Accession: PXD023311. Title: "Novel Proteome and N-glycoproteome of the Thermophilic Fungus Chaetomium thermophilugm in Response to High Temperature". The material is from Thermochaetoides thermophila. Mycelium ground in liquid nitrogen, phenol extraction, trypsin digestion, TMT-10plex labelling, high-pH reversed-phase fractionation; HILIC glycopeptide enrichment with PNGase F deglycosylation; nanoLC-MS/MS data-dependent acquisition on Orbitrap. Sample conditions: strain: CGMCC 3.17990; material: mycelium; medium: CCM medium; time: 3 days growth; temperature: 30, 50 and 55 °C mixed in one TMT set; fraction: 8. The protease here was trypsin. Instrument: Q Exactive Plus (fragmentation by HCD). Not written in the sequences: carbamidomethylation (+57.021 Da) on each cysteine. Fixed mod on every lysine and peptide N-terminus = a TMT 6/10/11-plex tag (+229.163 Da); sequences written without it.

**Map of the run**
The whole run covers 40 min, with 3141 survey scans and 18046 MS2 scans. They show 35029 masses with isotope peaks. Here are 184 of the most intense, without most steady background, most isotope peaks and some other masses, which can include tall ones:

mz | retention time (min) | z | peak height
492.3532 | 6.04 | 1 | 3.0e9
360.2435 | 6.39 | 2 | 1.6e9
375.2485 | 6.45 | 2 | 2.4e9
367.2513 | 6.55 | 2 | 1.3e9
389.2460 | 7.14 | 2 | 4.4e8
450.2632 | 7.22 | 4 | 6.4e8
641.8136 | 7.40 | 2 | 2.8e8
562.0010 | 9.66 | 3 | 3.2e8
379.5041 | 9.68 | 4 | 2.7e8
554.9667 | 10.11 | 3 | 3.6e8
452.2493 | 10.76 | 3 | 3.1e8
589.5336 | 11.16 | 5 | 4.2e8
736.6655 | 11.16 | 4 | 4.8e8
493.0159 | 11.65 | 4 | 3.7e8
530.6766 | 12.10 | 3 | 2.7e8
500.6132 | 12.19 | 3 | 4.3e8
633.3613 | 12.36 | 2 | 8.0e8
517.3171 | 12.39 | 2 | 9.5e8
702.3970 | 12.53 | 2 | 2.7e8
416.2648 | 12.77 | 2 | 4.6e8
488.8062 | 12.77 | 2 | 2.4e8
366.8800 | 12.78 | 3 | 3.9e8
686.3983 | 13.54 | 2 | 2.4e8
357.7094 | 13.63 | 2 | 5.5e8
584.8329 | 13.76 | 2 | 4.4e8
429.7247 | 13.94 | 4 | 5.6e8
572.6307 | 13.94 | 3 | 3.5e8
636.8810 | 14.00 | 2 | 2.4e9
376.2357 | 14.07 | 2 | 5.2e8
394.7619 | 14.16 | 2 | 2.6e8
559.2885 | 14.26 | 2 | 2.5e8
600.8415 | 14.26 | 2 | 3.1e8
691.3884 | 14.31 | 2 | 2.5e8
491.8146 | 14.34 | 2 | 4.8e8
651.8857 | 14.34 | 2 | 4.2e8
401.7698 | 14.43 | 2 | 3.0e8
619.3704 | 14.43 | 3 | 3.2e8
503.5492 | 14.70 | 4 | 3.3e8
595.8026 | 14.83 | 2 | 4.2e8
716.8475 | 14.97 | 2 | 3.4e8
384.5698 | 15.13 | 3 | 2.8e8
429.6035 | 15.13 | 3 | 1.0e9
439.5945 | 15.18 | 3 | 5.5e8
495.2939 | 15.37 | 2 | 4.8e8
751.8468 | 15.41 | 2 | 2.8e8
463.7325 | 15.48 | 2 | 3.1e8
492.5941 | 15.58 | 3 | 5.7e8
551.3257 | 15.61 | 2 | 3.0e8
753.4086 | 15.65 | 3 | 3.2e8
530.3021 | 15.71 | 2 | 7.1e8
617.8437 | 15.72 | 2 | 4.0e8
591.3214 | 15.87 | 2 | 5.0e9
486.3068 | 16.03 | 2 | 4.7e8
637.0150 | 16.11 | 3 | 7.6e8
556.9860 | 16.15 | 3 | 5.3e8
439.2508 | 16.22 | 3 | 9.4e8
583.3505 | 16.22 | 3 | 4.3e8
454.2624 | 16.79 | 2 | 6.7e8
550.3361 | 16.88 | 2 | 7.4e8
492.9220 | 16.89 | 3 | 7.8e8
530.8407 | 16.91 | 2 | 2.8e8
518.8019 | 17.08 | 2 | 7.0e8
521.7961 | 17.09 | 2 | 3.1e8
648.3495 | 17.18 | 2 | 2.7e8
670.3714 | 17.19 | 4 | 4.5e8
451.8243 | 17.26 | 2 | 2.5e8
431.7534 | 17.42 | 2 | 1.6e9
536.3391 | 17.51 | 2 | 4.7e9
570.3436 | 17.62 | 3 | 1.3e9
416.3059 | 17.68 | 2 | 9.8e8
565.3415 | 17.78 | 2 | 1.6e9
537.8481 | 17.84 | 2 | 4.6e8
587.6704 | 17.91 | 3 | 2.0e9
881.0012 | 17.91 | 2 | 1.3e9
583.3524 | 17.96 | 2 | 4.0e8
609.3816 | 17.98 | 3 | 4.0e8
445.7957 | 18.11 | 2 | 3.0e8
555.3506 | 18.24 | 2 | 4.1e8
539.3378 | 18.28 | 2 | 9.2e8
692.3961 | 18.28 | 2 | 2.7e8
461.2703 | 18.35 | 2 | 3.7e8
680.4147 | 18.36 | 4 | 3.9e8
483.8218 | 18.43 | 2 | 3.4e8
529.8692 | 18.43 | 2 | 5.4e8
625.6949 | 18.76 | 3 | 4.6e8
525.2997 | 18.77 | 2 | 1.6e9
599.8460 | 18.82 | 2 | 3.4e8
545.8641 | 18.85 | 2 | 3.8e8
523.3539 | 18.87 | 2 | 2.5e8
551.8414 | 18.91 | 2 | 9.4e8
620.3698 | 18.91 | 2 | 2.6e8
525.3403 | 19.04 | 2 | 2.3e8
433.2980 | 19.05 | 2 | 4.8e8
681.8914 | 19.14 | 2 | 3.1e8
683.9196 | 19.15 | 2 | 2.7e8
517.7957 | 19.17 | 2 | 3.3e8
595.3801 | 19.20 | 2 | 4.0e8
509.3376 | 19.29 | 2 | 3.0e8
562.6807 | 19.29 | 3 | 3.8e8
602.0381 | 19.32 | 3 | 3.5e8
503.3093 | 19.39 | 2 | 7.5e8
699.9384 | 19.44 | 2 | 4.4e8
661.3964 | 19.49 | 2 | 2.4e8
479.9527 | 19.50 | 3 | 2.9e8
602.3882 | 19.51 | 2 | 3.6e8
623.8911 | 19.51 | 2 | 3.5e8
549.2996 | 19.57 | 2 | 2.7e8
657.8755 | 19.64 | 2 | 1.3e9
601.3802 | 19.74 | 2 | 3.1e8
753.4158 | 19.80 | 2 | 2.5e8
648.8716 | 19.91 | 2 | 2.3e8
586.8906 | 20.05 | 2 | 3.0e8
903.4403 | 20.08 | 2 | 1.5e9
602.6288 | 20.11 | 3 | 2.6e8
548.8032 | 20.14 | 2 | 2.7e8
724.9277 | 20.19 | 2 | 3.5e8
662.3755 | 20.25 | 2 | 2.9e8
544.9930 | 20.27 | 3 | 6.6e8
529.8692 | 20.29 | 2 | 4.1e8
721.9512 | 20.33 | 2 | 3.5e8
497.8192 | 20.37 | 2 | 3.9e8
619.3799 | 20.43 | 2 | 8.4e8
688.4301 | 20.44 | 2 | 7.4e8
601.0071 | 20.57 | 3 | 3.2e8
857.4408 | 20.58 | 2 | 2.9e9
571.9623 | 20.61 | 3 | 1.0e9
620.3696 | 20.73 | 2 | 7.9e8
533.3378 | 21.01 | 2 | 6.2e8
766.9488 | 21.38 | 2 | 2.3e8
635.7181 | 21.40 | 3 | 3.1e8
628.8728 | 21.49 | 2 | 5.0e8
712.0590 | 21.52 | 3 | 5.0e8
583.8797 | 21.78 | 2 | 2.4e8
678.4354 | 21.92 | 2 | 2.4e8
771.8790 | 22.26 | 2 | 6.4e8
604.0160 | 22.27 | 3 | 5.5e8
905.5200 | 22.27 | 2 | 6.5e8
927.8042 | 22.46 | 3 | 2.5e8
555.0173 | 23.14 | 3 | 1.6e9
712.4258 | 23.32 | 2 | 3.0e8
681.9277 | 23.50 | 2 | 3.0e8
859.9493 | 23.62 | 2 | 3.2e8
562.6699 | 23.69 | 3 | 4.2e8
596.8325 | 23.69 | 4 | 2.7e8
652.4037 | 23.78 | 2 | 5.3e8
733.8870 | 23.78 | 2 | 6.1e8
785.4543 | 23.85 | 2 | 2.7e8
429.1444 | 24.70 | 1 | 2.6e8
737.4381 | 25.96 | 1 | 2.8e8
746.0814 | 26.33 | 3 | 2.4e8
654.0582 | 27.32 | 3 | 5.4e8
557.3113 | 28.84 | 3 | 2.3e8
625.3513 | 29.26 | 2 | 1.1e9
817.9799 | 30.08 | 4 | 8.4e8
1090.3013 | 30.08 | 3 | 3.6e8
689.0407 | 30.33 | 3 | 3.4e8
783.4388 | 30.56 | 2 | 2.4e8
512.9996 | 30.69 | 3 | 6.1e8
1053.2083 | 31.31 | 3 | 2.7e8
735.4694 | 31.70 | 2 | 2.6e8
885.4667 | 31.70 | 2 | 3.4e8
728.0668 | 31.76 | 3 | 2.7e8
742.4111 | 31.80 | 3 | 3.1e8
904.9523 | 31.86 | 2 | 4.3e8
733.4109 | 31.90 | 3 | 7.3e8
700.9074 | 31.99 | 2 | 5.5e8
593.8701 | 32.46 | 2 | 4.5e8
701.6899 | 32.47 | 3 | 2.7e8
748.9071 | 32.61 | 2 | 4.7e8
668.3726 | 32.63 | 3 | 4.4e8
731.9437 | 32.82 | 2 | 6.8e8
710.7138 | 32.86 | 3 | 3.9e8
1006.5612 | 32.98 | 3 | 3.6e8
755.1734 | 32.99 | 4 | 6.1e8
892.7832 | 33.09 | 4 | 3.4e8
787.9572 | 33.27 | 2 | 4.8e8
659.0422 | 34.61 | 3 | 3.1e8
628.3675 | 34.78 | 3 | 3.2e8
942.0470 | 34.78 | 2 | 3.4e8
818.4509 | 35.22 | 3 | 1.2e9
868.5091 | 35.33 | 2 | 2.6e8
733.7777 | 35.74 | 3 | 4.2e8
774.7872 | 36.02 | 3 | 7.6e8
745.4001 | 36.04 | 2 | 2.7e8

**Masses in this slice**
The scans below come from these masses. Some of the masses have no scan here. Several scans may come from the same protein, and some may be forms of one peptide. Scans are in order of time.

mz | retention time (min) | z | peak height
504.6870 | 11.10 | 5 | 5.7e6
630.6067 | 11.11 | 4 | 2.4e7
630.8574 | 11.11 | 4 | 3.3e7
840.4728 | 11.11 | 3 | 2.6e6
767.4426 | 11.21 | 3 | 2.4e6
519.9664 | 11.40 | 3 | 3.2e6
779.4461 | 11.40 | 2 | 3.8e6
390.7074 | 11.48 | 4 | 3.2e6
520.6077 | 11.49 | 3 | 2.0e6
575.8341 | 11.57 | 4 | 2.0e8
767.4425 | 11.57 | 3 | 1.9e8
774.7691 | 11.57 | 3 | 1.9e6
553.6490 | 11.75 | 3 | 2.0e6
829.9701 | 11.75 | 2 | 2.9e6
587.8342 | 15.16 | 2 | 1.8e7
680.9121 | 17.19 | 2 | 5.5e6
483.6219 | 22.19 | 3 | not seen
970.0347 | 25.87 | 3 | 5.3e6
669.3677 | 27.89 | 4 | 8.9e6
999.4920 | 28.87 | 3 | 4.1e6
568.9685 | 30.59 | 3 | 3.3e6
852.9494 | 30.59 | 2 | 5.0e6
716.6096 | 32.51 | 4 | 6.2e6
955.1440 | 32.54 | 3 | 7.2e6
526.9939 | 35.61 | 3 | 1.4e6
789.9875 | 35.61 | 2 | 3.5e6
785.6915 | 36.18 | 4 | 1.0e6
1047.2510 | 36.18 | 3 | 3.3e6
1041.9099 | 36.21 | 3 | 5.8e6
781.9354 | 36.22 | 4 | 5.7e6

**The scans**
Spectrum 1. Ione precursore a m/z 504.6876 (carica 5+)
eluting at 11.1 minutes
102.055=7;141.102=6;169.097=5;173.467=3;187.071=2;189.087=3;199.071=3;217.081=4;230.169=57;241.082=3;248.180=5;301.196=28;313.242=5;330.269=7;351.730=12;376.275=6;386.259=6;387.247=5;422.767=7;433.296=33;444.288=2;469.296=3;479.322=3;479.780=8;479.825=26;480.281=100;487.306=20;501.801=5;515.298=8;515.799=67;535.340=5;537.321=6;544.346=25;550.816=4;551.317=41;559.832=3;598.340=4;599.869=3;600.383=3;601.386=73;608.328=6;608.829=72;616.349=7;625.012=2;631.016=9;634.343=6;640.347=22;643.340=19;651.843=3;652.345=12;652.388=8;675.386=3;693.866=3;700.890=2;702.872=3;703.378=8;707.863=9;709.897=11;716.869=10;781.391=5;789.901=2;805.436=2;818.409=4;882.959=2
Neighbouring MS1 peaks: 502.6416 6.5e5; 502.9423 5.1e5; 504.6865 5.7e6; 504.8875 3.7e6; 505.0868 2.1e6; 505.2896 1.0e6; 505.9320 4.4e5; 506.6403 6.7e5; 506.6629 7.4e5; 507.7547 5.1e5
Fragment annotation: 376.275 y1, 433.296 y2, 601.386 y4, 301.196 y4++, 479.825 y5++, 544.346 y6++, 652.388 y8++, 709.897 y9++, 351.730 b2++, 387.247 b3++, 422.767 b4++, 480.281 b5++, 515.799 b6++, 551.317 b7++, 608.829 b8++, 652.345 b9++, 716.869 b10++, 781.391 b11++, 640.347 b12+++, 487.306 y3-NH3, 535.340 y6-H2O++, 700.890 y9-H2O++, 643.340 b9-H2O++, 707.863 b10-H2O++, 141.102 internal-PA-CO, 169.097 internal-PA, 187.071 internal-DA, 189.087 internal-SE-CO, 199.071 internal-SE-H2O, 217.081 internal-SE, 598.340 internal-EEK-H2O, 616.349 internal-EEK, 703.378 internal-SEEK, 102.055 E immonium, 230.169 intact tag
Ranking:
1. KDAADAADSEEKPAGK (99%)

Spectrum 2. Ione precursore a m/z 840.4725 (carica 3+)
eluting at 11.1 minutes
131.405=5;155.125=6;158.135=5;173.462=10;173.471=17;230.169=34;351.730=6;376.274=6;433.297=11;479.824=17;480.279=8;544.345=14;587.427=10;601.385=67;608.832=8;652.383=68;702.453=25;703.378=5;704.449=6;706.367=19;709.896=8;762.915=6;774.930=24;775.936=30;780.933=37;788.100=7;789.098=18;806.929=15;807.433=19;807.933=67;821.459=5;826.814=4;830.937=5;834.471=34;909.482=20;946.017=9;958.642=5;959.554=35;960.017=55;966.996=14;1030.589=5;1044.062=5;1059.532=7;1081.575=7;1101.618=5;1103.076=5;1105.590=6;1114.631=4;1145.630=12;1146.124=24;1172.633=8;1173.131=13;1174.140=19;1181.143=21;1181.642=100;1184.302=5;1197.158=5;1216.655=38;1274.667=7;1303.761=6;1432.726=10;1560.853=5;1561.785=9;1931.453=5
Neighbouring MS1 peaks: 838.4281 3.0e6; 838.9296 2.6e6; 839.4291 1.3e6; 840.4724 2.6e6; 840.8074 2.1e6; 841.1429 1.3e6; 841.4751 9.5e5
The same neutral mass as scan 1, at another charge and at about the same time. Recurring here: that scan's b8++, y1, y2, y4, y5++, y6++, y8++ and y9++.
Fragment annotation: 376.274 y1, 433.297 y2, 601.385 y4, 958.642 y5, 479.824 y5++, 544.345 y6++, 1303.761 y8, 652.383 y8++, 709.896 y9++, 1560.853 y11, 780.933 y11++, 909.482 y14++, 966.996 y15++, 587.427 b1, 702.453 b2, 351.730 b2++, 959.554 b5, 480.279 b5++, 1030.589 b6, 1101.618 b7, 1216.655 b8, 608.832 b8++, 1432.726 b10, 960.017 b12++, 1044.062 b14++, 834.471 p-H2O+++, 703.378 internal-SEEK, 230.169 intact tag
Ranking:
1. KDAADAADSEEKPAGK (99%)

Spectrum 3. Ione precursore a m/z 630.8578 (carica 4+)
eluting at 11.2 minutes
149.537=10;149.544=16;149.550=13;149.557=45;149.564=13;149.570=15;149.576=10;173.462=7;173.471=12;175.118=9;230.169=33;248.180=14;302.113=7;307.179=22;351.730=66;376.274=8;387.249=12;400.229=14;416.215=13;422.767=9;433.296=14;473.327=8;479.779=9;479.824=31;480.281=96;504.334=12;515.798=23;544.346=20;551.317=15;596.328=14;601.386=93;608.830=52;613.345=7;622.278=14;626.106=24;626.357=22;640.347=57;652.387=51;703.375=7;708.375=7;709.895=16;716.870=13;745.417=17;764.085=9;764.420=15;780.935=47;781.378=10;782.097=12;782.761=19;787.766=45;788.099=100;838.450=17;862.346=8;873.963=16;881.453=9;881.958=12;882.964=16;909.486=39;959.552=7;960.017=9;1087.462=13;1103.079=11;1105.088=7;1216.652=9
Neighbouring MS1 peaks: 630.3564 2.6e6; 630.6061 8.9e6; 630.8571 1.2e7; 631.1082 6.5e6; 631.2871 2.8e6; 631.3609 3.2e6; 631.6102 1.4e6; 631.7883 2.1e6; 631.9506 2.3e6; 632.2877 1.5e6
Fragment annotation: 376.274 y1, 433.296 y2, 504.334 y3, 601.386 y4, 479.824 y5++, 544.346 y6++, 652.387 y8++, 709.895 y9++, 745.417 y10++, 780.935 y11++, 838.450 y12++, 873.963 y13++, 909.486 y14++, 351.730 b2++, 387.249 b3++, 422.767 b4++, 959.552 b5, 480.281 b5++, 515.798 b6++, 551.317 b7++, 1216.652 b8, 608.830 b8++, 716.870 b10++, 960.017 b12++, 640.347 b12+++, 626.106 p-H2O++++, 230.169 intact tag, 626.357 p-H2O++++ isotope
Ranking:
1. KDAADAADSEEKPAGK as its M+1 isotope (99%)

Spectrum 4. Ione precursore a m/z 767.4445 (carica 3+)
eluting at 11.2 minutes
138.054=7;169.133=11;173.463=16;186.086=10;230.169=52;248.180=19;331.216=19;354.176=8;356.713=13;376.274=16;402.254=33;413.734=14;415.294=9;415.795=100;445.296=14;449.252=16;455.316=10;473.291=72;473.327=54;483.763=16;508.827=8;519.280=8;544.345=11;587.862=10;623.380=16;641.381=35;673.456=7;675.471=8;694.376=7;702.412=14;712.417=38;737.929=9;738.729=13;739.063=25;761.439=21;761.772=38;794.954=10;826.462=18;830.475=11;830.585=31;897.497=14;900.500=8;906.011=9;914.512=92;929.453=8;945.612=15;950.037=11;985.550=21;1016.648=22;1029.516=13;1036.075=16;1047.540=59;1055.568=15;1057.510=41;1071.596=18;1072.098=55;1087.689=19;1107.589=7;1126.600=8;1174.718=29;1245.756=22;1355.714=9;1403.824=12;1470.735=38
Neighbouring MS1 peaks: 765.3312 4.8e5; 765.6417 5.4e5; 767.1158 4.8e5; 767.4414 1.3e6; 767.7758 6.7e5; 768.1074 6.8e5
Fragment annotation: 376.274 y1, 473.327 y2, 830.585 y3, 415.795 y3++, 945.612 y4, 1016.648 y5, 508.827 y5++, 1087.689 y6, 544.345 y6++, 1174.718 y7, 587.862 y7++, 1245.756 y8, 623.380 y8++, 1403.824 y10, 702.412 y10++, 737.929 y11++, 794.954 y12++, 830.475 y13++, 950.037 y16++, 985.550 y17++, 331.216 b1, 402.254 b2, 473.291 b3, 641.381 b5, 712.417 b6, 826.462 b7, 897.497 b8, 1055.568 b10, 1126.600 b11, 1355.714 b14, 1470.735 b15, 455.316 y2-H2O, 906.011 y15-NH3++, 445.296 a3, 761.439 p-H2O+++, 761.772 p-NH3+++, 186.086 internal-AN, 354.176 internal-PAAN, 230.169 intact tag
Ranking:
1. TAAPAANASAASAADKPK (99%)

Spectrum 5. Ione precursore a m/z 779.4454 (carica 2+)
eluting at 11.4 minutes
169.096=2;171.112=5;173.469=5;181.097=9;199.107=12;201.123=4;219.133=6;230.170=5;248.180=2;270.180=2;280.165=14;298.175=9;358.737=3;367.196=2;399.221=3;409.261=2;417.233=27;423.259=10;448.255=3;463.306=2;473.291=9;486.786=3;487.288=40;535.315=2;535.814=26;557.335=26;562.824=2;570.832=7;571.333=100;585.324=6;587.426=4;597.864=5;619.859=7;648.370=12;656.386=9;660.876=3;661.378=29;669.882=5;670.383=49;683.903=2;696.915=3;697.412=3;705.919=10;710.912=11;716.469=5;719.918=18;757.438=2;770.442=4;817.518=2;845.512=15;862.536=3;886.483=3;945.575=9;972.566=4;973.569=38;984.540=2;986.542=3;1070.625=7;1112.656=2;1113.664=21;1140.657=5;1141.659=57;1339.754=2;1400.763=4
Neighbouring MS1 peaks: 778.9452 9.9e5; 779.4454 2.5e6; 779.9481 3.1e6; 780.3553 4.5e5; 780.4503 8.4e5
Fragment annotation: 219.133 y2, 417.233 y4, 585.324 y6, 587.426 b1, 716.469 b2, 845.512 b3, 973.569 b4, 1070.625 b5, 535.814 b5++, 1141.659 b6, 571.333 b6++, 619.859 b7++, 1339.754 b8, 670.383 b8++, 719.918 b9++, 201.123 y2-H2O, 399.221 y4-H2O, 562.824 b6-NH3++, 661.378 b8-H2O++, 710.912 b9-H2O++, 817.518 a3, 945.575 a4, 1113.664 a6, 770.442 p-H2O++, 169.096 internal-PA, 171.112 internal-PT-CO, 181.097 internal-PT-H2O, 199.107 internal-PT, 280.165 internal-PTV-H2O, 298.175 internal-PTV, 367.196 internal-PAPT, 230.170 intact tag
Ranking:
1. KEEQPAPTVT (99%)

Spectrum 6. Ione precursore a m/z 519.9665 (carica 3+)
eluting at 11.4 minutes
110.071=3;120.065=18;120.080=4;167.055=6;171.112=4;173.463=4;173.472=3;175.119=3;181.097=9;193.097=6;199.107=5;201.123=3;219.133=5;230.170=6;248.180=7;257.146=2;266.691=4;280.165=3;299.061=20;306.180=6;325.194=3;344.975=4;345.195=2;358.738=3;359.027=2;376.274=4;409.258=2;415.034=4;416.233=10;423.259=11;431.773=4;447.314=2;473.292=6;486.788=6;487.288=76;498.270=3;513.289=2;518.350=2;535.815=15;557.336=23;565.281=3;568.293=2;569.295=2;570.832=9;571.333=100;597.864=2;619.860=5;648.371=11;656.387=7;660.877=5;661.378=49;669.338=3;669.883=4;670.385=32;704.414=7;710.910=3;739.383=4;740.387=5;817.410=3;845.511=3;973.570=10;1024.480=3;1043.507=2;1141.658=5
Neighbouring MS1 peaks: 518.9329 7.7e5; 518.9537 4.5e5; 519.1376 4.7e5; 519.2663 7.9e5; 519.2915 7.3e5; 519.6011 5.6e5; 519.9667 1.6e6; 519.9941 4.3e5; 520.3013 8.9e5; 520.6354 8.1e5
The same neutral mass as scan 5, in a different charge state and at about the same time. Shared peaks include that scan's b3, b4, b5++, b6, b6++, b7++, b8++ and y2.
Fragment annotation: 120.065 y1, 219.133 y2, 358.738 b2++, 845.511 b3, 423.259 b3++, 973.570 b4, 487.288 b4++, 535.815 b5++, 1141.658 b6, 571.333 b6++, 619.860 b7++, 670.385 b8++, 201.123 y2-H2O, 661.378 b8-H2O++, 710.910 b9-H2O++, 171.112 internal-PT-CO, 181.097 internal-PT-H2O, 199.107 internal-PT, 230.170 intact tag
Ranking:
1. KEEQPAPTVT (99%)

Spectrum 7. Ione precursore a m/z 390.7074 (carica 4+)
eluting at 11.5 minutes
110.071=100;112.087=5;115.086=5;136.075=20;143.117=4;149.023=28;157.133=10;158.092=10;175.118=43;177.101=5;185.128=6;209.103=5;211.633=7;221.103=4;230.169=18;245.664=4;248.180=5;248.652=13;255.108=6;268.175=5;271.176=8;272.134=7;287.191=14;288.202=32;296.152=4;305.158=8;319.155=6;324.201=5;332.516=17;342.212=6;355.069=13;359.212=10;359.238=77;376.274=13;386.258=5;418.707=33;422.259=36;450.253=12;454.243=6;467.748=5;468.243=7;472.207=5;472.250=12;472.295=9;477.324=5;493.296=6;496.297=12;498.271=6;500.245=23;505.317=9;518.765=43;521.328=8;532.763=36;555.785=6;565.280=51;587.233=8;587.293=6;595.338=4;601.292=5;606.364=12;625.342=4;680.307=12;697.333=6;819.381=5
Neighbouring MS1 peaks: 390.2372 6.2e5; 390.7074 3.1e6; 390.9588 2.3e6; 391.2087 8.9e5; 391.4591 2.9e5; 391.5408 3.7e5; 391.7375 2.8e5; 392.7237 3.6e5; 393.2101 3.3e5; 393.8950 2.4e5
Fragment annotation: 175.118 y1, 288.202 y2, 359.238 y3, 496.297 y4, 248.652 y4++, 625.342 y5, 498.271 y8++, 332.516 y8+++, 555.785 y9++, 287.191 b1, 450.253 b2, 565.280 b3, 680.307 b4, 418.707 b5++, 468.243 b6++, 532.763 b7++, 601.292 b8++, 158.092 y1-NH3, 271.176 y2-NH3, 342.212 y3-NH3, 819.381 b5-NH3, 422.259 a2, 157.133 internal-AL-CO, 185.128 internal-AL, 209.103 internal-HA, 272.134 internal-DR, 500.245 internal-DRVE, 110.071 H immonium, 112.087 R-NH3 immonium, 136.075 Y immonium, 230.169 intact tag
Ranking:
1. GYDDRVEHALR (99%)

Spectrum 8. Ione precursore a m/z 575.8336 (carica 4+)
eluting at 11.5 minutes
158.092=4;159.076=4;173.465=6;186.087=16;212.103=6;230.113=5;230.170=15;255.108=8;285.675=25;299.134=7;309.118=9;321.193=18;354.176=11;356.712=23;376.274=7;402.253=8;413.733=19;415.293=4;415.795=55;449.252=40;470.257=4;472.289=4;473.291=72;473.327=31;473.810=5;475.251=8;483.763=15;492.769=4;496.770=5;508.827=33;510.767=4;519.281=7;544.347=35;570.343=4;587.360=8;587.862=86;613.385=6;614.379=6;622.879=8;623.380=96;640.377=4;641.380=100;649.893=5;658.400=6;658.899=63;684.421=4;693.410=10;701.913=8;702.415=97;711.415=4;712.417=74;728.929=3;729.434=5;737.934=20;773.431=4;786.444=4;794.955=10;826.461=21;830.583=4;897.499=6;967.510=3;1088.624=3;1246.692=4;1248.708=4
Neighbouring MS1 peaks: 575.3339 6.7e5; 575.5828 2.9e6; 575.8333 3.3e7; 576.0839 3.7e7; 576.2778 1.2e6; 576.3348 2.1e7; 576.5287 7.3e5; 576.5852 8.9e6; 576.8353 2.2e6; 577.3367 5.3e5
The same neutral mass as scan 4, at another charge and at about the same time. The peaks in common include that scan's y3++, y5++, y6++, y7++, y8++, y10++, y11++ and y12++.
Fragment annotation: 376.274 y1, 473.327 y2, 830.583 y3, 415.795 y3++, 508.827 y5++, 544.347 y6++, 587.862 y7++, 623.380 y8++, 658.899 y9++, 702.415 y10++, 737.934 y11++, 794.955 y12++, 402.253 b2, 473.291 b3, 570.343 b4, 641.380 b5, 712.417 b6, 826.461 b7, 897.499 b8, 614.379 y8-H2O++, 649.893 y9-H2O++, 693.410 y10-H2O++, 728.929 y11-H2O++, 786.444 y12-NH3++, 967.510 b9-NH3, 613.385 a5, 684.421 a6, 158.092 internal-AN-CO, 159.076 internal-AS, 186.087 internal-AN, 212.103 internal-ASA-H2O, 230.113 internal-ASA, 354.176 internal-PAAN, 230.170 intact tag, 729.434 y11-H2O++ isotope
Ranking:
1. TAAPAANASAASAADKPK (99%)

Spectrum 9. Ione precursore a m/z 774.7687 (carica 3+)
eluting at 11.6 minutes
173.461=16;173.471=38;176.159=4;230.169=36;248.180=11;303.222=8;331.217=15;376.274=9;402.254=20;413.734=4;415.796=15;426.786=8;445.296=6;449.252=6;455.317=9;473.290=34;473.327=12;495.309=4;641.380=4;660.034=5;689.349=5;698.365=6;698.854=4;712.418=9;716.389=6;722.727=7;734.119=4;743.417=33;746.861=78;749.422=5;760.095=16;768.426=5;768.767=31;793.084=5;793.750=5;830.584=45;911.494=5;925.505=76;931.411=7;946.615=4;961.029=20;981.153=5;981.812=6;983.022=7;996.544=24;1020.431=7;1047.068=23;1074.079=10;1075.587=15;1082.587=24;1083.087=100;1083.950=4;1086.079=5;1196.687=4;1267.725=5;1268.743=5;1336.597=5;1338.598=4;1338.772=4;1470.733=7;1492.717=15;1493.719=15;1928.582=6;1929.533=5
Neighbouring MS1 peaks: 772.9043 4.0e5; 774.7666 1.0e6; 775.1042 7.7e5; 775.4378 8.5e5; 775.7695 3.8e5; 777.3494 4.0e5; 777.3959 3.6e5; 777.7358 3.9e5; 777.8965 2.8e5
Relative to scan 4, the neutral mass is about 21.97 Da heavier. Recurring here: that scan's b2, b3, b5, b6, y1, y2, y3 and y3++. Moved by the same mass, divided by the ion's charge: that scan's b15 to 1492.717, y7 to 1196.687, y8 to 1267.725, y16++ to 961.029, y17++ to 996.544.
Fragment annotation: 376.274 y1, 473.327 y2, 830.584 y3, 415.796 y3++, 1196.687 y7, 1267.725 y8, 1338.772 y9, 961.029 y16++, 996.544 y17++, 331.217 b1, 402.254 b2, 473.290 b3, 641.380 b5, 712.418 b6, 1492.717 b15, 455.317 y2-H2O, 303.222 a1, 445.296 a3, 768.767 p-H2O+++, 230.169 intact tag, 1493.719 b15 isotope
Ranking:
1. TAAPAANASAASAADKPK plus a sodium ion in place of a proton (+21.982 Da), site not determined (90%)

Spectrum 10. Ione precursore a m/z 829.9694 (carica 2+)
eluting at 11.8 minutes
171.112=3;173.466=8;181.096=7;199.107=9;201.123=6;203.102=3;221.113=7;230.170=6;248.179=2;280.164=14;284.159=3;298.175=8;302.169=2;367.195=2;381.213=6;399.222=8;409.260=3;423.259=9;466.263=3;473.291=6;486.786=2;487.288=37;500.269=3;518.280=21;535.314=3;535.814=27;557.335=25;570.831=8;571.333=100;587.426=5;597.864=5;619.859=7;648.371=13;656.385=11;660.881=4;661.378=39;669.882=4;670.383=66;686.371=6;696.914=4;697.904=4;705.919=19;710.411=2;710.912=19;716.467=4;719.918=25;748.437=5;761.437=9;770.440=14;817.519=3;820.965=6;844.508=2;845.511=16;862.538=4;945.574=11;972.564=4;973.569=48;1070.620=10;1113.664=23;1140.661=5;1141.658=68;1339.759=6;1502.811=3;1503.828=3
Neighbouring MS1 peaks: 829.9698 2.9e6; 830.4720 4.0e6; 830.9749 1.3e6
Against scan 6, the neutral mass is about 101.05 Da heavier. The peaks in common include scan 6's b3, b4, b5++, b6, b6++, b7++ and b8++. Shifted by that mass: that scan's y1 to 221.113 (y2 here).
Fragment annotation: 221.113 y2, 518.280 y5, 686.371 y7, 587.426 b1, 716.467 b2, 845.511 b3, 973.569 b4, 1070.620 b5, 535.814 b5++, 1141.658 b6, 571.333 b6++, 619.859 b7++, 1339.759 b8, 670.383 b8++, 719.918 b9++, 770.440 b10++, 203.102 y2-H2O, 302.169 y3-H2O, 500.269 y5-H2O, 661.378 b8-H2O++, 710.912 b9-H2O++, 761.437 b10-H2O++, 817.519 a3, 945.574 a4, 1113.664 a6, 820.965 p-H2O++, 171.112 internal-PT-CO, 181.096 internal-PT-H2O, 199.107 internal-PT, 201.123 internal-TV, 280.164 internal-PTV-H2O, 298.175 internal-PTV, 367.195 internal-PAPT, 399.222 internal-PTVT, 466.263 internal-PAPTV, 230.170 intact tag
Ranking:
1. KEEQPAPTVTT (99%)

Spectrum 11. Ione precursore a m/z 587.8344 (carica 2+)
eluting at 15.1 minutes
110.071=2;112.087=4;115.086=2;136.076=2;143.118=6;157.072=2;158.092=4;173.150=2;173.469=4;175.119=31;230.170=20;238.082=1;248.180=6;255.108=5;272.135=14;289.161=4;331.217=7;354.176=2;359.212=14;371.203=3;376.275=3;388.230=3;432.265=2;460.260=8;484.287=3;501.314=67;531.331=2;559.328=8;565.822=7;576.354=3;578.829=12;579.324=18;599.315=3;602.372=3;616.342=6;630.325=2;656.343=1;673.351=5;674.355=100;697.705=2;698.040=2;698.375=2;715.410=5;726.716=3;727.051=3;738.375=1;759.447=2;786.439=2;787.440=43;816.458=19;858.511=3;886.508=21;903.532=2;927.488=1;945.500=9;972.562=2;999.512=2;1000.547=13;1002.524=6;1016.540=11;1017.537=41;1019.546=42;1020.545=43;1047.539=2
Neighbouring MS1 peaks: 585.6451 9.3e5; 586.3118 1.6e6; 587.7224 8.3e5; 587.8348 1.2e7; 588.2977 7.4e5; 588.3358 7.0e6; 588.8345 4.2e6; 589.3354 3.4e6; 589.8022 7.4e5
Fragment annotation: 175.119 y1, 289.161 y2, 388.230 y3, 501.314 y4, 616.342 y5, 715.410 y6, 816.458 y7, 359.212 b1, 460.260 b2, 559.328 b3, 674.355 b4, 787.440 b5, 886.508 b6, 1000.547 b7, 158.092 y1-NH3, 272.135 y2-NH3, 371.203 y3-NH3, 484.287 y4-NH3, 599.315 y5-NH3, 656.343 b4-H2O, 331.217 a1, 432.265 a2, 531.331 a3, 759.447 a5, 858.511 a6, 578.829 p-H2O++, 579.324 p-NH3++, 112.087 R-NH3 immonium, 230.170 intact tag
Ranking:
1. ETVDLVNR (99%)

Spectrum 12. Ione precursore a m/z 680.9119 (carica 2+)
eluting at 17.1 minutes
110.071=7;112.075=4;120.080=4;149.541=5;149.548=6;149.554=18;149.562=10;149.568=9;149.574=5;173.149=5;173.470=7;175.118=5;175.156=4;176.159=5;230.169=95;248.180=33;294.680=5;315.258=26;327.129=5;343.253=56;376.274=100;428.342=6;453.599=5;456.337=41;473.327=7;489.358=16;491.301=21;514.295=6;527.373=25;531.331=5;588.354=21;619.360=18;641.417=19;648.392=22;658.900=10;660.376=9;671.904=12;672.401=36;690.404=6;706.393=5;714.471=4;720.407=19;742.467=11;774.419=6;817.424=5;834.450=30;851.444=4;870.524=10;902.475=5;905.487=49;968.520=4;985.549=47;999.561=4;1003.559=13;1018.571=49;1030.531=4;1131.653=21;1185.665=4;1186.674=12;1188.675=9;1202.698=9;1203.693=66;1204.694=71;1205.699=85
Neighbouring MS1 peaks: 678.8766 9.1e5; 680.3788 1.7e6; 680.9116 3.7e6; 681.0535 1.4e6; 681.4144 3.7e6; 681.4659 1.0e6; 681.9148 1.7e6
Fragment annotation: 376.274 y1, 491.301 y2, 619.360 y3, 720.407 y4, 834.450 y5, 905.487 y6, 1018.571 y7, 343.253 b1, 456.337 b2, 527.373 b3, 641.417 b4, 742.467 b5, 870.524 b6, 985.549 b7, 817.424 y5-NH3, 968.520 b7-NH3, 315.258 a1, 428.342 a2, 714.471 a5, 671.904 p-H2O++, 672.401 p-NH3++, 230.169 intact tag
Ranking:
1. LLANTQDK (99%)

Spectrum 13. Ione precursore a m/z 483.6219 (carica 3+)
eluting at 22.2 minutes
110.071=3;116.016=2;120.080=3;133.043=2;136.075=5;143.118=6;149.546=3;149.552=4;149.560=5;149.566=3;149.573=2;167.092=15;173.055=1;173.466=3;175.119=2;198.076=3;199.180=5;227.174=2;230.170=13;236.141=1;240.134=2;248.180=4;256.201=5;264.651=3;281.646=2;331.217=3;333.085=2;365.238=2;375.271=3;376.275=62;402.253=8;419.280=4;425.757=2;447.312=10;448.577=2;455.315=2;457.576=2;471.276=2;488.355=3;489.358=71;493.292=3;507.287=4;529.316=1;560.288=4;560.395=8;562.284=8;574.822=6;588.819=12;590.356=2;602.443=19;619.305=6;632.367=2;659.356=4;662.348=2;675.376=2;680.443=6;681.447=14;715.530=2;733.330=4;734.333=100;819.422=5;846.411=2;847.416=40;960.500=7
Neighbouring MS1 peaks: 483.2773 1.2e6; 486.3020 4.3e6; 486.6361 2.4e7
Fragment annotation: 376.275 y1, 489.358 y2, 602.443 y3, 715.530 y4, 331.217 b1, 402.253 b2, 562.284 b3, 619.305 b4, 734.333 b5, 847.416 b6, 960.500 b7, 819.422 a6, 173.055 internal-GD, 199.180 internal-LL-CO, 227.174 internal-LL, 333.085 internal-CGD, 133.043 C(cam) immonium, 230.170 intact tag
Ranking:
1. TACGDLLIK (99%)

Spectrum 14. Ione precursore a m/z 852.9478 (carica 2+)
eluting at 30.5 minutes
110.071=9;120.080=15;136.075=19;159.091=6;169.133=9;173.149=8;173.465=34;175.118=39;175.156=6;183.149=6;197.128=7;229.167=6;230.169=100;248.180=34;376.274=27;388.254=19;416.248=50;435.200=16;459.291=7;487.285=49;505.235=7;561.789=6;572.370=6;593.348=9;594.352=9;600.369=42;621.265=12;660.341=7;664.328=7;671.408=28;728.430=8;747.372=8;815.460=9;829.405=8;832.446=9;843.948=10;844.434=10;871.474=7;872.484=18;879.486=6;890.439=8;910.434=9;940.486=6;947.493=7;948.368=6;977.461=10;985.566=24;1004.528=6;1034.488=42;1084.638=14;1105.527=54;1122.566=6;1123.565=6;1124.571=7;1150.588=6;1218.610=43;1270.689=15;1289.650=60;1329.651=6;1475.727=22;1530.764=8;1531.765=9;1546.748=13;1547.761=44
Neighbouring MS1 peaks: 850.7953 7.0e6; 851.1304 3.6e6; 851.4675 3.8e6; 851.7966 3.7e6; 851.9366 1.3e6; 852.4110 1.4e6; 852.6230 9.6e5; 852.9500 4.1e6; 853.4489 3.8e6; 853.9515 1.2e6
Fragment annotation: 175.118 y1, 435.200 y3, 621.265 y5, 890.439 y8, 977.461 y9, 1034.488 y10, 1105.527 y11, 1218.610 y12, 1289.650 y13, 416.248 b1, 487.285 b2, 600.369 b3, 671.408 b4, 728.430 b5, 815.460 b6, 872.484 b7, 985.566 b8, 1084.638 b9, 1270.689 b11, 1530.764 b13, 388.254 a1, 459.291 a2, 572.370 a3, 843.948 p-H2O++, 844.434 p-NH3++, 159.091 W immonium, 230.169 intact tag, 1531.765 b13 isotope
Ranking:
1. WALAGSGLVGEMER (99%)

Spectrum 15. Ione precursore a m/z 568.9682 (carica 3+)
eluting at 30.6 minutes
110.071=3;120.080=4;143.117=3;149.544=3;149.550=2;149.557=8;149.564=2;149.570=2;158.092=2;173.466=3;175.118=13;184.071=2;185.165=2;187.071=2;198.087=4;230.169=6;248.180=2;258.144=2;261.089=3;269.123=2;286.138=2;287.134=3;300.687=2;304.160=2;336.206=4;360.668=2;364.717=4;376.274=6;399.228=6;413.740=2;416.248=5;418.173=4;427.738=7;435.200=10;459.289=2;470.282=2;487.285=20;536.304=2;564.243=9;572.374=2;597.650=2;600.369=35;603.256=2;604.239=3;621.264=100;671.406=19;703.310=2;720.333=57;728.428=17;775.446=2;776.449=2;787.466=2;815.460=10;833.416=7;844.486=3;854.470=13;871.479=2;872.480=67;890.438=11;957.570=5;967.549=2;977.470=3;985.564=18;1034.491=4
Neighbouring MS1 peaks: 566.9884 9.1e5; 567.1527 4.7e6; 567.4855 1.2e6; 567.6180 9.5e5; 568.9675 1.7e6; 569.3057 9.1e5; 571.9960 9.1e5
The same neutral mass as scan 14, in a different charge state and at about the same time. Recurring here: that scan's b7, b8, y1, y3, y5, y8, y9 and y10.
Fragment annotation: 175.118 y1, 304.160 y2, 435.200 y3, 564.243 y4, 621.264 y5, 720.333 y6, 360.668 y6++, 833.416 y7, 890.438 y8, 977.470 y9, 1034.491 y10, 416.248 b1, 487.285 b2, 600.369 b3, 671.406 b4, 728.428 b5, 815.460 b6, 872.480 b7, 985.564 b8, 158.092 y1-NH3, 287.134 y2-NH3, 418.173 y3-NH3, 603.256 y5-H2O, 604.239 y5-NH3, 703.310 y6-NH3, 854.470 b7-H2O, 967.549 b8-H2O, 459.289 a2, 572.374 a3, 787.466 a6, 844.486 a7, 957.570 a8, 187.071 internal-GE, 258.144 internal-SGL, 261.089 internal-EM, 286.138 internal-VGE, 230.169 intact tag
Ranking:
1. WALAGSGLVGEMER (99%)

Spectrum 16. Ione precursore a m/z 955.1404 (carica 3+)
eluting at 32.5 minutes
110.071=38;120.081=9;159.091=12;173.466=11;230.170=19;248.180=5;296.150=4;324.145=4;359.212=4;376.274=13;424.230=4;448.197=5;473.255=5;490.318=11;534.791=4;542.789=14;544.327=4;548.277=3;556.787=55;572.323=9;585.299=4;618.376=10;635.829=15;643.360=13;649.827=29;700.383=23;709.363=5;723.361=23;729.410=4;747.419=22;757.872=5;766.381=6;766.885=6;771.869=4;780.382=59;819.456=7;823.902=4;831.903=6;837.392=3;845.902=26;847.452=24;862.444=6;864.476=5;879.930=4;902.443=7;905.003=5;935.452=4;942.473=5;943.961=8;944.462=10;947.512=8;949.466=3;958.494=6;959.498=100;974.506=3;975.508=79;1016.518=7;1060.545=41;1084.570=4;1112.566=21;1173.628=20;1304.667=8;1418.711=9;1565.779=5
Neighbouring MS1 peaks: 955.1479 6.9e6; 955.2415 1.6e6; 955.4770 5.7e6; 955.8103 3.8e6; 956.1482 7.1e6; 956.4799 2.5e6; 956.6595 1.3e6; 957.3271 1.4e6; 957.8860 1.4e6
Fragment annotation: 376.274 y1, 490.318 y2, 618.376 y3, 747.419 y4, 862.444 y5, 959.498 y6, 1060.545 y7, 1173.628 y8, 1304.667 y9, 1418.711 y10, 1565.779 y11, 359.212 b1, 473.255 b2, 572.323 b3, 643.360 b4, 700.383 b5, 847.452 b6, 975.508 b7, 1112.566 b8, 556.787 b8++, 649.827 b9++, 723.361 b10++, 780.382 b11++, 845.902 b12++, 902.443 b13++, 729.410 y4-H2O, 942.473 y6-NH3, 548.277 b8-NH3++, 771.869 b11-NH3++, 837.392 b12-NH3++, 943.961 b14-H2O++, 944.462 b14-NH3++, 544.327 a3, 819.456 a6, 947.512 a7, 1084.570 a8, 949.466 p-NH3+++, 296.150 internal-HW-CO, 324.145 internal-HW, 448.197 internal-WFN, 110.071 H immonium, 120.081 F immonium, 159.091 W immonium, 230.170 intact tag
Ranking:
1. ENVAGFQHWFNMLTPDEQNK (99%)

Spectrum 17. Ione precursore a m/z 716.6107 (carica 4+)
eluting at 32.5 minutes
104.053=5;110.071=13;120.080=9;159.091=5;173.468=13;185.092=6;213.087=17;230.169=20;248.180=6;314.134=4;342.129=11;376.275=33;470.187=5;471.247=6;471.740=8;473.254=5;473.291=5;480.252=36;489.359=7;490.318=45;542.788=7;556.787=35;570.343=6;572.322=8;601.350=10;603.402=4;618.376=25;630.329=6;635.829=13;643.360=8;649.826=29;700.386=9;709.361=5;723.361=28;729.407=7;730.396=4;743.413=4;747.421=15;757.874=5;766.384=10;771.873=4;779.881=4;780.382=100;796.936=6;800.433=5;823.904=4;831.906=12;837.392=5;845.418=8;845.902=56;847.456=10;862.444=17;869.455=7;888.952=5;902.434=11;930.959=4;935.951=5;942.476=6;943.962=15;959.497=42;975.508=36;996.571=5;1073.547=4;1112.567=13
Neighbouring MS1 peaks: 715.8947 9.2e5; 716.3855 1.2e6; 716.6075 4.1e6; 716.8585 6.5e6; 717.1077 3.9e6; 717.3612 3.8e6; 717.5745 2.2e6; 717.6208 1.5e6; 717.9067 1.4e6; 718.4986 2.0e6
Same neutral mass as scan 16, in a different charge state and at about the same time. Recurring here: scan 16's b11++, b12++, y1, y2, y3, y4, y5 and y6.
Fragment annotation: 376.275 y1, 490.318 y2, 618.376 y3, 747.421 y4, 862.444 y5, 959.497 y6, 480.252 y6++, 473.254 b2, 572.322 b3, 643.360 b4, 700.386 b5, 847.456 b6, 975.508 b7, 1112.567 b8, 556.787 b8++, 649.826 b9++, 723.361 b10++, 780.382 b11++, 845.902 b12++, 473.291 y2-NH3, 601.350 y3-NH3, 729.407 y4-H2O, 730.396 y4-NH3, 845.418 y5-NH3, 942.476 y6-NH3, 471.247 y6-H2O++, 471.740 y6-NH3++, 935.951 y13-H2O++, 771.873 b11-NH3++, 837.392 b12-NH3++, 943.962 b14-H2O++, 185.092 internal-PD-CO, 213.087 internal-PD, 314.134 internal-TPD, 342.129 internal-PDE, 470.187 internal-PDEQ, 104.053 M immonium, 110.071 H immonium, 120.080 F immonium, 159.091 W immonium, 230.169 intact tag
Ranking:
1. ENVAGFQHWFNMLTPDEQNK (99%)

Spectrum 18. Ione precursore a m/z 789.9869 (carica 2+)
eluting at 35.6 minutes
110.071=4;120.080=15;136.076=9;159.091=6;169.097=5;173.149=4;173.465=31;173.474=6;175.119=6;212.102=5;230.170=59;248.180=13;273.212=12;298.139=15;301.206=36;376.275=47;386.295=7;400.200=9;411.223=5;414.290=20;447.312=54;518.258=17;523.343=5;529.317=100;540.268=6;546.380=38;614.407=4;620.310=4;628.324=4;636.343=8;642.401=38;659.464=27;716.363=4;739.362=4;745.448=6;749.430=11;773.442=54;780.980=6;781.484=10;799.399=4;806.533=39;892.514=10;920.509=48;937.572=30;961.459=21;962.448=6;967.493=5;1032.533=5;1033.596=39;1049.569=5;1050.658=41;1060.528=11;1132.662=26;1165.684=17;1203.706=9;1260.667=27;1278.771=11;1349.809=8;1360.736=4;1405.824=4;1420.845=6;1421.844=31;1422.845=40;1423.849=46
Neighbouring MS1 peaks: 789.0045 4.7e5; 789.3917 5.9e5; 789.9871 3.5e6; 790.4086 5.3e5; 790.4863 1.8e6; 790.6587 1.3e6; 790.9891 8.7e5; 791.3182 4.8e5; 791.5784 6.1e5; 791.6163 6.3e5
Fragment annotation: 376.275 y1, 447.312 y2, 546.380 y3, 659.464 y4, 806.533 y5, 937.572 y6, 1050.658 y7, 1165.684 y8, 1278.771 y9, 301.206 b1, 414.290 b2, 529.317 b3, 642.401 b4, 773.442 b5, 920.509 b6, 1033.596 b7, 1132.662 b8, 1203.706 b9, 273.212 a1, 386.295 a2, 614.407 a4, 745.448 a5, 892.514 a6, 780.980 p-H2O++, 120.080 F immonium, 230.170 intact tag, 781.484 p-H2O++ isotope
Ranking:
1. ALDLMFLVAK (99%)

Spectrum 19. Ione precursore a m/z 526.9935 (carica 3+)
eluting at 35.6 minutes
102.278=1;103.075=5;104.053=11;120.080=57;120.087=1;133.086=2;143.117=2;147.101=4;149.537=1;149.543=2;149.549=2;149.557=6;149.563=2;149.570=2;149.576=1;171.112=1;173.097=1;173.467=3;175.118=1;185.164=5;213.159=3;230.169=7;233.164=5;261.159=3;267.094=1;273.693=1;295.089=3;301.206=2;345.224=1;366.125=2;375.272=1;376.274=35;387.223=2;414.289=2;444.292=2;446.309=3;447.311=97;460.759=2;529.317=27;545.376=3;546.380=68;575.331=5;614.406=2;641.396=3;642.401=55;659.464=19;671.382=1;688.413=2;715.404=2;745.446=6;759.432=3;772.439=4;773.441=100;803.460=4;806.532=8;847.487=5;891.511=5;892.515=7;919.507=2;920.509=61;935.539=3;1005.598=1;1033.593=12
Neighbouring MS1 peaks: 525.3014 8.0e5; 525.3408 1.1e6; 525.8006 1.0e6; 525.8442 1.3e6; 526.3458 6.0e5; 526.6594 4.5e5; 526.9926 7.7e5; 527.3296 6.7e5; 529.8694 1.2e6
The same neutral mass as scan 18, at another charge and at about the same time. The peaks in common include scan 18's b5, b6, b7, y1, y2, y3, y4 and y5.
Fragment annotation: 376.274 y1, 447.311 y2, 546.380 y3, 273.693 y3++, 659.464 y4, 806.532 y5, 301.206 b1, 414.289 b2, 529.317 b3, 642.401 b4, 773.441 b5, 920.509 b6, 1033.593 b7, 614.406 a4, 745.446 a5, 892.515 a6, 1005.598 a7, 143.117 internal-VA-CO, 171.112 internal-VA, 185.164 internal-LV-CO, 213.159 internal-LV, 233.164 internal-FL-CO, 261.159 internal-FL, 104.053 M immonium, 120.080 F immonium, 230.169 intact tag
Ranking:
1. ALDLMFLVAK (99%)

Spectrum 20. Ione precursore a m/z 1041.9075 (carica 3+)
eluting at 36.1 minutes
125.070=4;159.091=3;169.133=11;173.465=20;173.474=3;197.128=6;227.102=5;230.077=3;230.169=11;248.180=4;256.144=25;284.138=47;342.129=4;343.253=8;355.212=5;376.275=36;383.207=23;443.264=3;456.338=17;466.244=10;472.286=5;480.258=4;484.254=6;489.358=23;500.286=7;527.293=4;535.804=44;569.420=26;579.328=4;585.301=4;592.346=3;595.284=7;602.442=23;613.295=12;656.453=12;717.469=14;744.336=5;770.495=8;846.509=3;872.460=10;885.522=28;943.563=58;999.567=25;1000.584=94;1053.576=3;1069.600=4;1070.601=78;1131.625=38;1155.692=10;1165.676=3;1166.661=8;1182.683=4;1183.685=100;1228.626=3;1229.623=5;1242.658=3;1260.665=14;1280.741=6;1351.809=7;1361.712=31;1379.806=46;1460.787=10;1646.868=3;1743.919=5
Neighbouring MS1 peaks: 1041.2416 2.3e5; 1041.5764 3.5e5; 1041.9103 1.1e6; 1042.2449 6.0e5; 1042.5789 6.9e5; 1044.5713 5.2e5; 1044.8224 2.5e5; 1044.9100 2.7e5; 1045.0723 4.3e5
Fragment annotation: 376.275 y1, 489.358 y2, 602.442 y3, 717.469 y4, 846.509 y5, 943.563 y6, 472.286 y6++, 1000.584 y7, 1131.625 y8, 1260.665 y9, 1361.712 y10, 1460.787 y11, 1646.868 y12, 1743.919 y13, 872.460 y13++, 343.253 b1, 456.338 b2, 569.420 b3, 656.453 b4, 770.495 b5, 885.522 b6, 999.567 b7, 1070.601 b8, 1183.685 b9, 1280.741 b10, 1379.806 b11, 1242.658 y9-H2O, 1053.576 b8-NH3, 1165.676 b9-H2O, 1166.661 b9-NH3, 1155.692 a9, 1351.809 a11, 169.133 internal-PV-CO, 197.128 internal-PV, 227.102 internal-PE, 230.077 internal-ND, 256.144 internal-PW-CO, 284.138 internal-PW, 342.129 internal-PED, 383.207 internal-VPW, 480.258 internal-PVPW, 484.254 internal-PWVT, 579.328 internal-PVPWV, 613.295 internal-PWVTE, 744.336 internal-PWVTEM, 159.091 W immonium, 230.169 intact tag
Ranking:
1. IILSNDNALPVPWVTEMGPEDLLK as its M+1 isotope (99%)

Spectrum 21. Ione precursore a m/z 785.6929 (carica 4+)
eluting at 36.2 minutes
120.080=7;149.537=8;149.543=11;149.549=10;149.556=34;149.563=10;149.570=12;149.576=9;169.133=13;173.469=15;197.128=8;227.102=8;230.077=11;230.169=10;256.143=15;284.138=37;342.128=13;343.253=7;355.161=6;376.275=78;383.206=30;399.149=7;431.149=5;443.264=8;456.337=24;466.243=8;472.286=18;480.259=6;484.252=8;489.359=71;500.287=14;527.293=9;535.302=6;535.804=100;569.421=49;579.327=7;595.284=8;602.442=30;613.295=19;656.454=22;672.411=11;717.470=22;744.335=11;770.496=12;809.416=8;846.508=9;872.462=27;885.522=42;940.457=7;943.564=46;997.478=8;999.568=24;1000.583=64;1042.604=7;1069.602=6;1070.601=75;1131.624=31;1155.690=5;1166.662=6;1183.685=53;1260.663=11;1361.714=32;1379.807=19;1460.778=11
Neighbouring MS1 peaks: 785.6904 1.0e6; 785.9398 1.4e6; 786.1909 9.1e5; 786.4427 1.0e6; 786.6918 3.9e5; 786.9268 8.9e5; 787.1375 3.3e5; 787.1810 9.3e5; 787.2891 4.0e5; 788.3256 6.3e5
Fragment annotation: 376.275 y1, 489.359 y2, 602.442 y3, 717.470 y4, 846.508 y5, 943.564 y6, 472.286 y6++, 1000.583 y7, 1131.624 y8, 1260.663 y9, 1361.714 y10, 1460.778 y11, 343.253 b1, 456.337 b2, 569.421 b3, 656.454 b4, 770.496 b5, 885.522 b6, 999.568 b7, 1070.601 b8, 1183.685 b9, 1379.807 b11, 1166.662 b9-NH3, 1042.604 a8, 1155.690 a9, 169.133 internal-PV-CO, 197.128 internal-PV, 227.102 internal-PE, 230.077 internal-ND, 342.128 internal-PED, 399.149 internal-GPED, 431.149 internal-SNDN, 230.169 intact tag
Ranking:
1. IILSNDNALPVPW[+15.9949]VTEMGPEDLLK as its M+1 isotope (70%)
2. IILSNDNALP[+15.9949]VPWVTEMGPEDLLK as its M+1 isotope (10%)
3. IILSNDNALPVP[+15.9949]WVTEMGPEDLLK as its M+1 isotope (5%)

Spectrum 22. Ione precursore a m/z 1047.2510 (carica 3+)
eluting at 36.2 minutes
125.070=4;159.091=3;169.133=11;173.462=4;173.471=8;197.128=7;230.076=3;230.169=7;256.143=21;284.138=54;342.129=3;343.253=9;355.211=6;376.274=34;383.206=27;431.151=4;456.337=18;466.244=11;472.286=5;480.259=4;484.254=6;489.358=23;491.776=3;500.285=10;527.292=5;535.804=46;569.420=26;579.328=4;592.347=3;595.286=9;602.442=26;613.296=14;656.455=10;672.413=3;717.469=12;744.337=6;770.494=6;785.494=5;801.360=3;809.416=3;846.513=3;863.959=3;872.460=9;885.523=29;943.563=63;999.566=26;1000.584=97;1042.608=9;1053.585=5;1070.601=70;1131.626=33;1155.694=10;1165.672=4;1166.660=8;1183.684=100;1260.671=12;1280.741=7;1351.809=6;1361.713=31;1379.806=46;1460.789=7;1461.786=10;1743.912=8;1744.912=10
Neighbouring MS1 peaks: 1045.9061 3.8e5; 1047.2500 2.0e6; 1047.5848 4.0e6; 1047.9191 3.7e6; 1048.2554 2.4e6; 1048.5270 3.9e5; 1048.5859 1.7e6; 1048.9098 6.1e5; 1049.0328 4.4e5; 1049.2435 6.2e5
Fragment annotation: 376.274 y1, 489.358 y2, 602.442 y3, 717.469 y4, 846.513 y5, 943.563 y6, 472.286 y6++, 1000.584 y7, 1131.626 y8, 1260.671 y9, 1361.713 y10, 1460.789 y11, 343.253 b1, 456.337 b2, 569.420 b3, 656.455 b4, 770.494 b5, 885.523 b6, 999.566 b7, 1070.601 b8, 1183.684 b9, 1280.741 b10, 1379.806 b11, 1165.672 b9-H2O, 1166.660 b9-NH3, 1042.608 a8, 1155.694 a9, 1351.809 a11, 169.133 internal-PV-CO, 197.128 internal-PV, 230.076 internal-ND, 342.129 internal-PED, 431.151 internal-SNDN, 159.091 W immonium, 230.169 intact tag, 1461.786 y11 isotope
Ranking:
1. IILSNDNALPVPW[+15.9949]VTEMGPEDLLK as its M+1 isotope (80%)
2. IILSNDNALPVP[+15.9949]WVTEMGPEDLLK as its M+1 isotope (10%)

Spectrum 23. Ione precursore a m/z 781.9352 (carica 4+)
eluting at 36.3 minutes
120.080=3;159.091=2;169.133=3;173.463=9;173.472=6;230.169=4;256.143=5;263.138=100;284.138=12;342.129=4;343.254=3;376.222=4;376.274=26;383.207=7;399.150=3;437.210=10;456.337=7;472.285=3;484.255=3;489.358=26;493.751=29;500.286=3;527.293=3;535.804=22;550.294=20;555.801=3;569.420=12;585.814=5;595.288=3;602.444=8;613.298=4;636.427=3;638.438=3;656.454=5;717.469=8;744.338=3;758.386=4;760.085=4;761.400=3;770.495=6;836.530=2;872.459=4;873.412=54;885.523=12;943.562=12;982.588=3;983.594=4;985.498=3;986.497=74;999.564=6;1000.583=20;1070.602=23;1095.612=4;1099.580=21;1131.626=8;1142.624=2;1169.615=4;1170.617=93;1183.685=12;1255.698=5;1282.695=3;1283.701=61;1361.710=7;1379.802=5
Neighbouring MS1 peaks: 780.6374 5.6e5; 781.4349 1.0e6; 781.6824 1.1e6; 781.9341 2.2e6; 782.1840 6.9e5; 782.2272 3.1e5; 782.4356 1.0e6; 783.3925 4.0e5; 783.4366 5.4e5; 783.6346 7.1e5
Fragment annotation: 376.274 y1, 489.358 y2, 602.444 y3, 717.469 y4, 943.562 y6, 472.285 y6++, 1000.583 y7, 1131.626 y8, 1361.710 y10, 872.459 y13++, 343.254 b1, 456.337 b2, 569.420 b3, 656.454 b4, 770.495 b5, 885.523 b6, 999.564 b7, 1070.602 b8, 1183.685 b9, 1379.802 b11, 638.438 b4-H2O, 342.129 internal-PED, 383.207 internal-VPW, 399.150 internal-GPED, 484.255 internal-PWVT, 613.298 internal-PWVTE, 744.338 internal-PWVTEM, 159.091 W immonium, 230.169 intact tag
Ranking:
1. IILSNDNALPVPWVTEMGPEDLLK as its M+2 isotope (99%)

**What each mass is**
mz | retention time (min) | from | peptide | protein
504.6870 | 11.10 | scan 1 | KDAADAADSEEKPAGK | Uncharacterized protein (G0S3L0)
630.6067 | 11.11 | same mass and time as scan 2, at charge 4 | KDAADAADSEEKPAGK | Uncharacterized protein (G0S3L0)
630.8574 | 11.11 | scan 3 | KDAADAADSEEKPAGK as its M+1 isotope | Uncharacterized protein (G0S3L0)
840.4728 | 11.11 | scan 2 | KDAADAADSEEKPAGK | Uncharacterized protein (G0S3L0)
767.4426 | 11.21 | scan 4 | TAAPAANASAASAADKPK | Uncharacterized protein (G0S3L0)
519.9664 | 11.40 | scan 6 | KEEQPAPTVT | Uncharacterized protein (G0S3L0)
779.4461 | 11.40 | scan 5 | KEEQPAPTVT | Uncharacterized protein (G0S3L0)
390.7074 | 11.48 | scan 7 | GYDDRVEHALR | Small ribosomal subunit protein mS29 (G0SCH5)
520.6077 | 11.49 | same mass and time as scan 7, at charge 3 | GYDDRVEHALR | Small ribosomal subunit protein mS29 (G0SCH5)
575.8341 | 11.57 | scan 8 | TAAPAANASAASAADKPK | Uncharacterized protein (G0S3L0)
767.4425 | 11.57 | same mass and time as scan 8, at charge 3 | TAAPAANASAASAADKPK | Uncharacterized protein (G0S3L0)
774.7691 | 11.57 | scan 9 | TAAPAANASAASAADKPK with a sodium ion in place of a proton (+21.982 Da); the site is not settled | Uncharacterized protein (G0S3L0)
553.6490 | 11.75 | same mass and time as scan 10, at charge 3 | KEEQPAPTVTT | Uncharacterized protein (G0S3L0)
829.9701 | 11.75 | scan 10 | KEEQPAPTVTT | Uncharacterized protein (G0S3L0)
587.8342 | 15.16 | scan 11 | ETVDLVNR | Small ribosomal subunit protein mS29 (G0SCH5)
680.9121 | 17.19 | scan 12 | LLANTQDK | Importin N-terminal domain-containing protein (G0S7M4)
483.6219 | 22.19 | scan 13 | TACGDLLIK | Importin N-terminal domain-containing protein (G0S7M4)
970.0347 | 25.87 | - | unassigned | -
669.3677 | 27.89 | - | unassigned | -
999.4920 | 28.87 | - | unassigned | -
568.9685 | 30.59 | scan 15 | WALAGSGLVGEMER | Small ribosomal subunit protein mS29 (G0SCH5)
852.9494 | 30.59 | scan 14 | WALAGSGLVGEMER | Small ribosomal subunit protein mS29 (G0SCH5)
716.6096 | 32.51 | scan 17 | ENVAGFQHWFNMLTPDEQNK | Importin N-terminal domain-containing protein (G0S7M4)
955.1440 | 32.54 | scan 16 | ENVAGFQHWFNMLTPDEQNK | Importin N-terminal domain-containing protein (G0S7M4)
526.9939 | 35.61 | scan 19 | ALDLMFLVAK | Importin N-terminal domain-containing protein (G0S7M4)
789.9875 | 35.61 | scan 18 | ALDLMFLVAK | Importin N-terminal domain-containing protein (G0S7M4)
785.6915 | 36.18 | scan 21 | IILSNDNALPVPW[+15.9949]VTEMGPEDLLK as its M+1 isotope (site uncertain) | Small ribosomal subunit protein mS29 (G0SCH5)
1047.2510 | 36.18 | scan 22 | IILSNDNALPVPW[+15.9949]VTEMGPEDLLK as its M+1 isotope (site uncertain) | Small ribosomal subunit protein mS29 (G0SCH5)
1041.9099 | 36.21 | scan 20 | IILSNDNALPVPWVTEMGPEDLLK as its M+1 isotope | Small ribosomal subunit protein mS29 (G0SCH5)
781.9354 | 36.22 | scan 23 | IILSNDNALPVPWVTEMGPEDLLK as its M+2 isotope | Small ribosomal subunit protein mS29 (G0SCH5)

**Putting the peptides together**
- Scans 1, 2, 3, 4, 5, 6, 8, 9 and 10: 4 peptides of Uncharacterized protein (CTHT_0021640, G0S3L0, Chaetomium thermophilum). These scans cover residues 47-64, 77-92 and 149-159 of its 168 residues.
- Scans 7, 11, 14, 15, 20, 21, 22 and 23: 4 peptides of Small ribosomal subunit protein mS29 (CTHT_0057250, G0SCH5, Chaetomium thermophilum). These scans cover residues 102-125, 168-175, 415-425 and 466-479 of its 487 residues.
- Scans 12, 13, 16, 17, 18 and 19: 4 peptides of Importin N-terminal domain-containing protein (CTHT_0036850, G0S7M4, Chaetomium thermophilum). These scans cover residues 8-15, 405-413, 598-607 and 1001-1020 of its 1027 residues.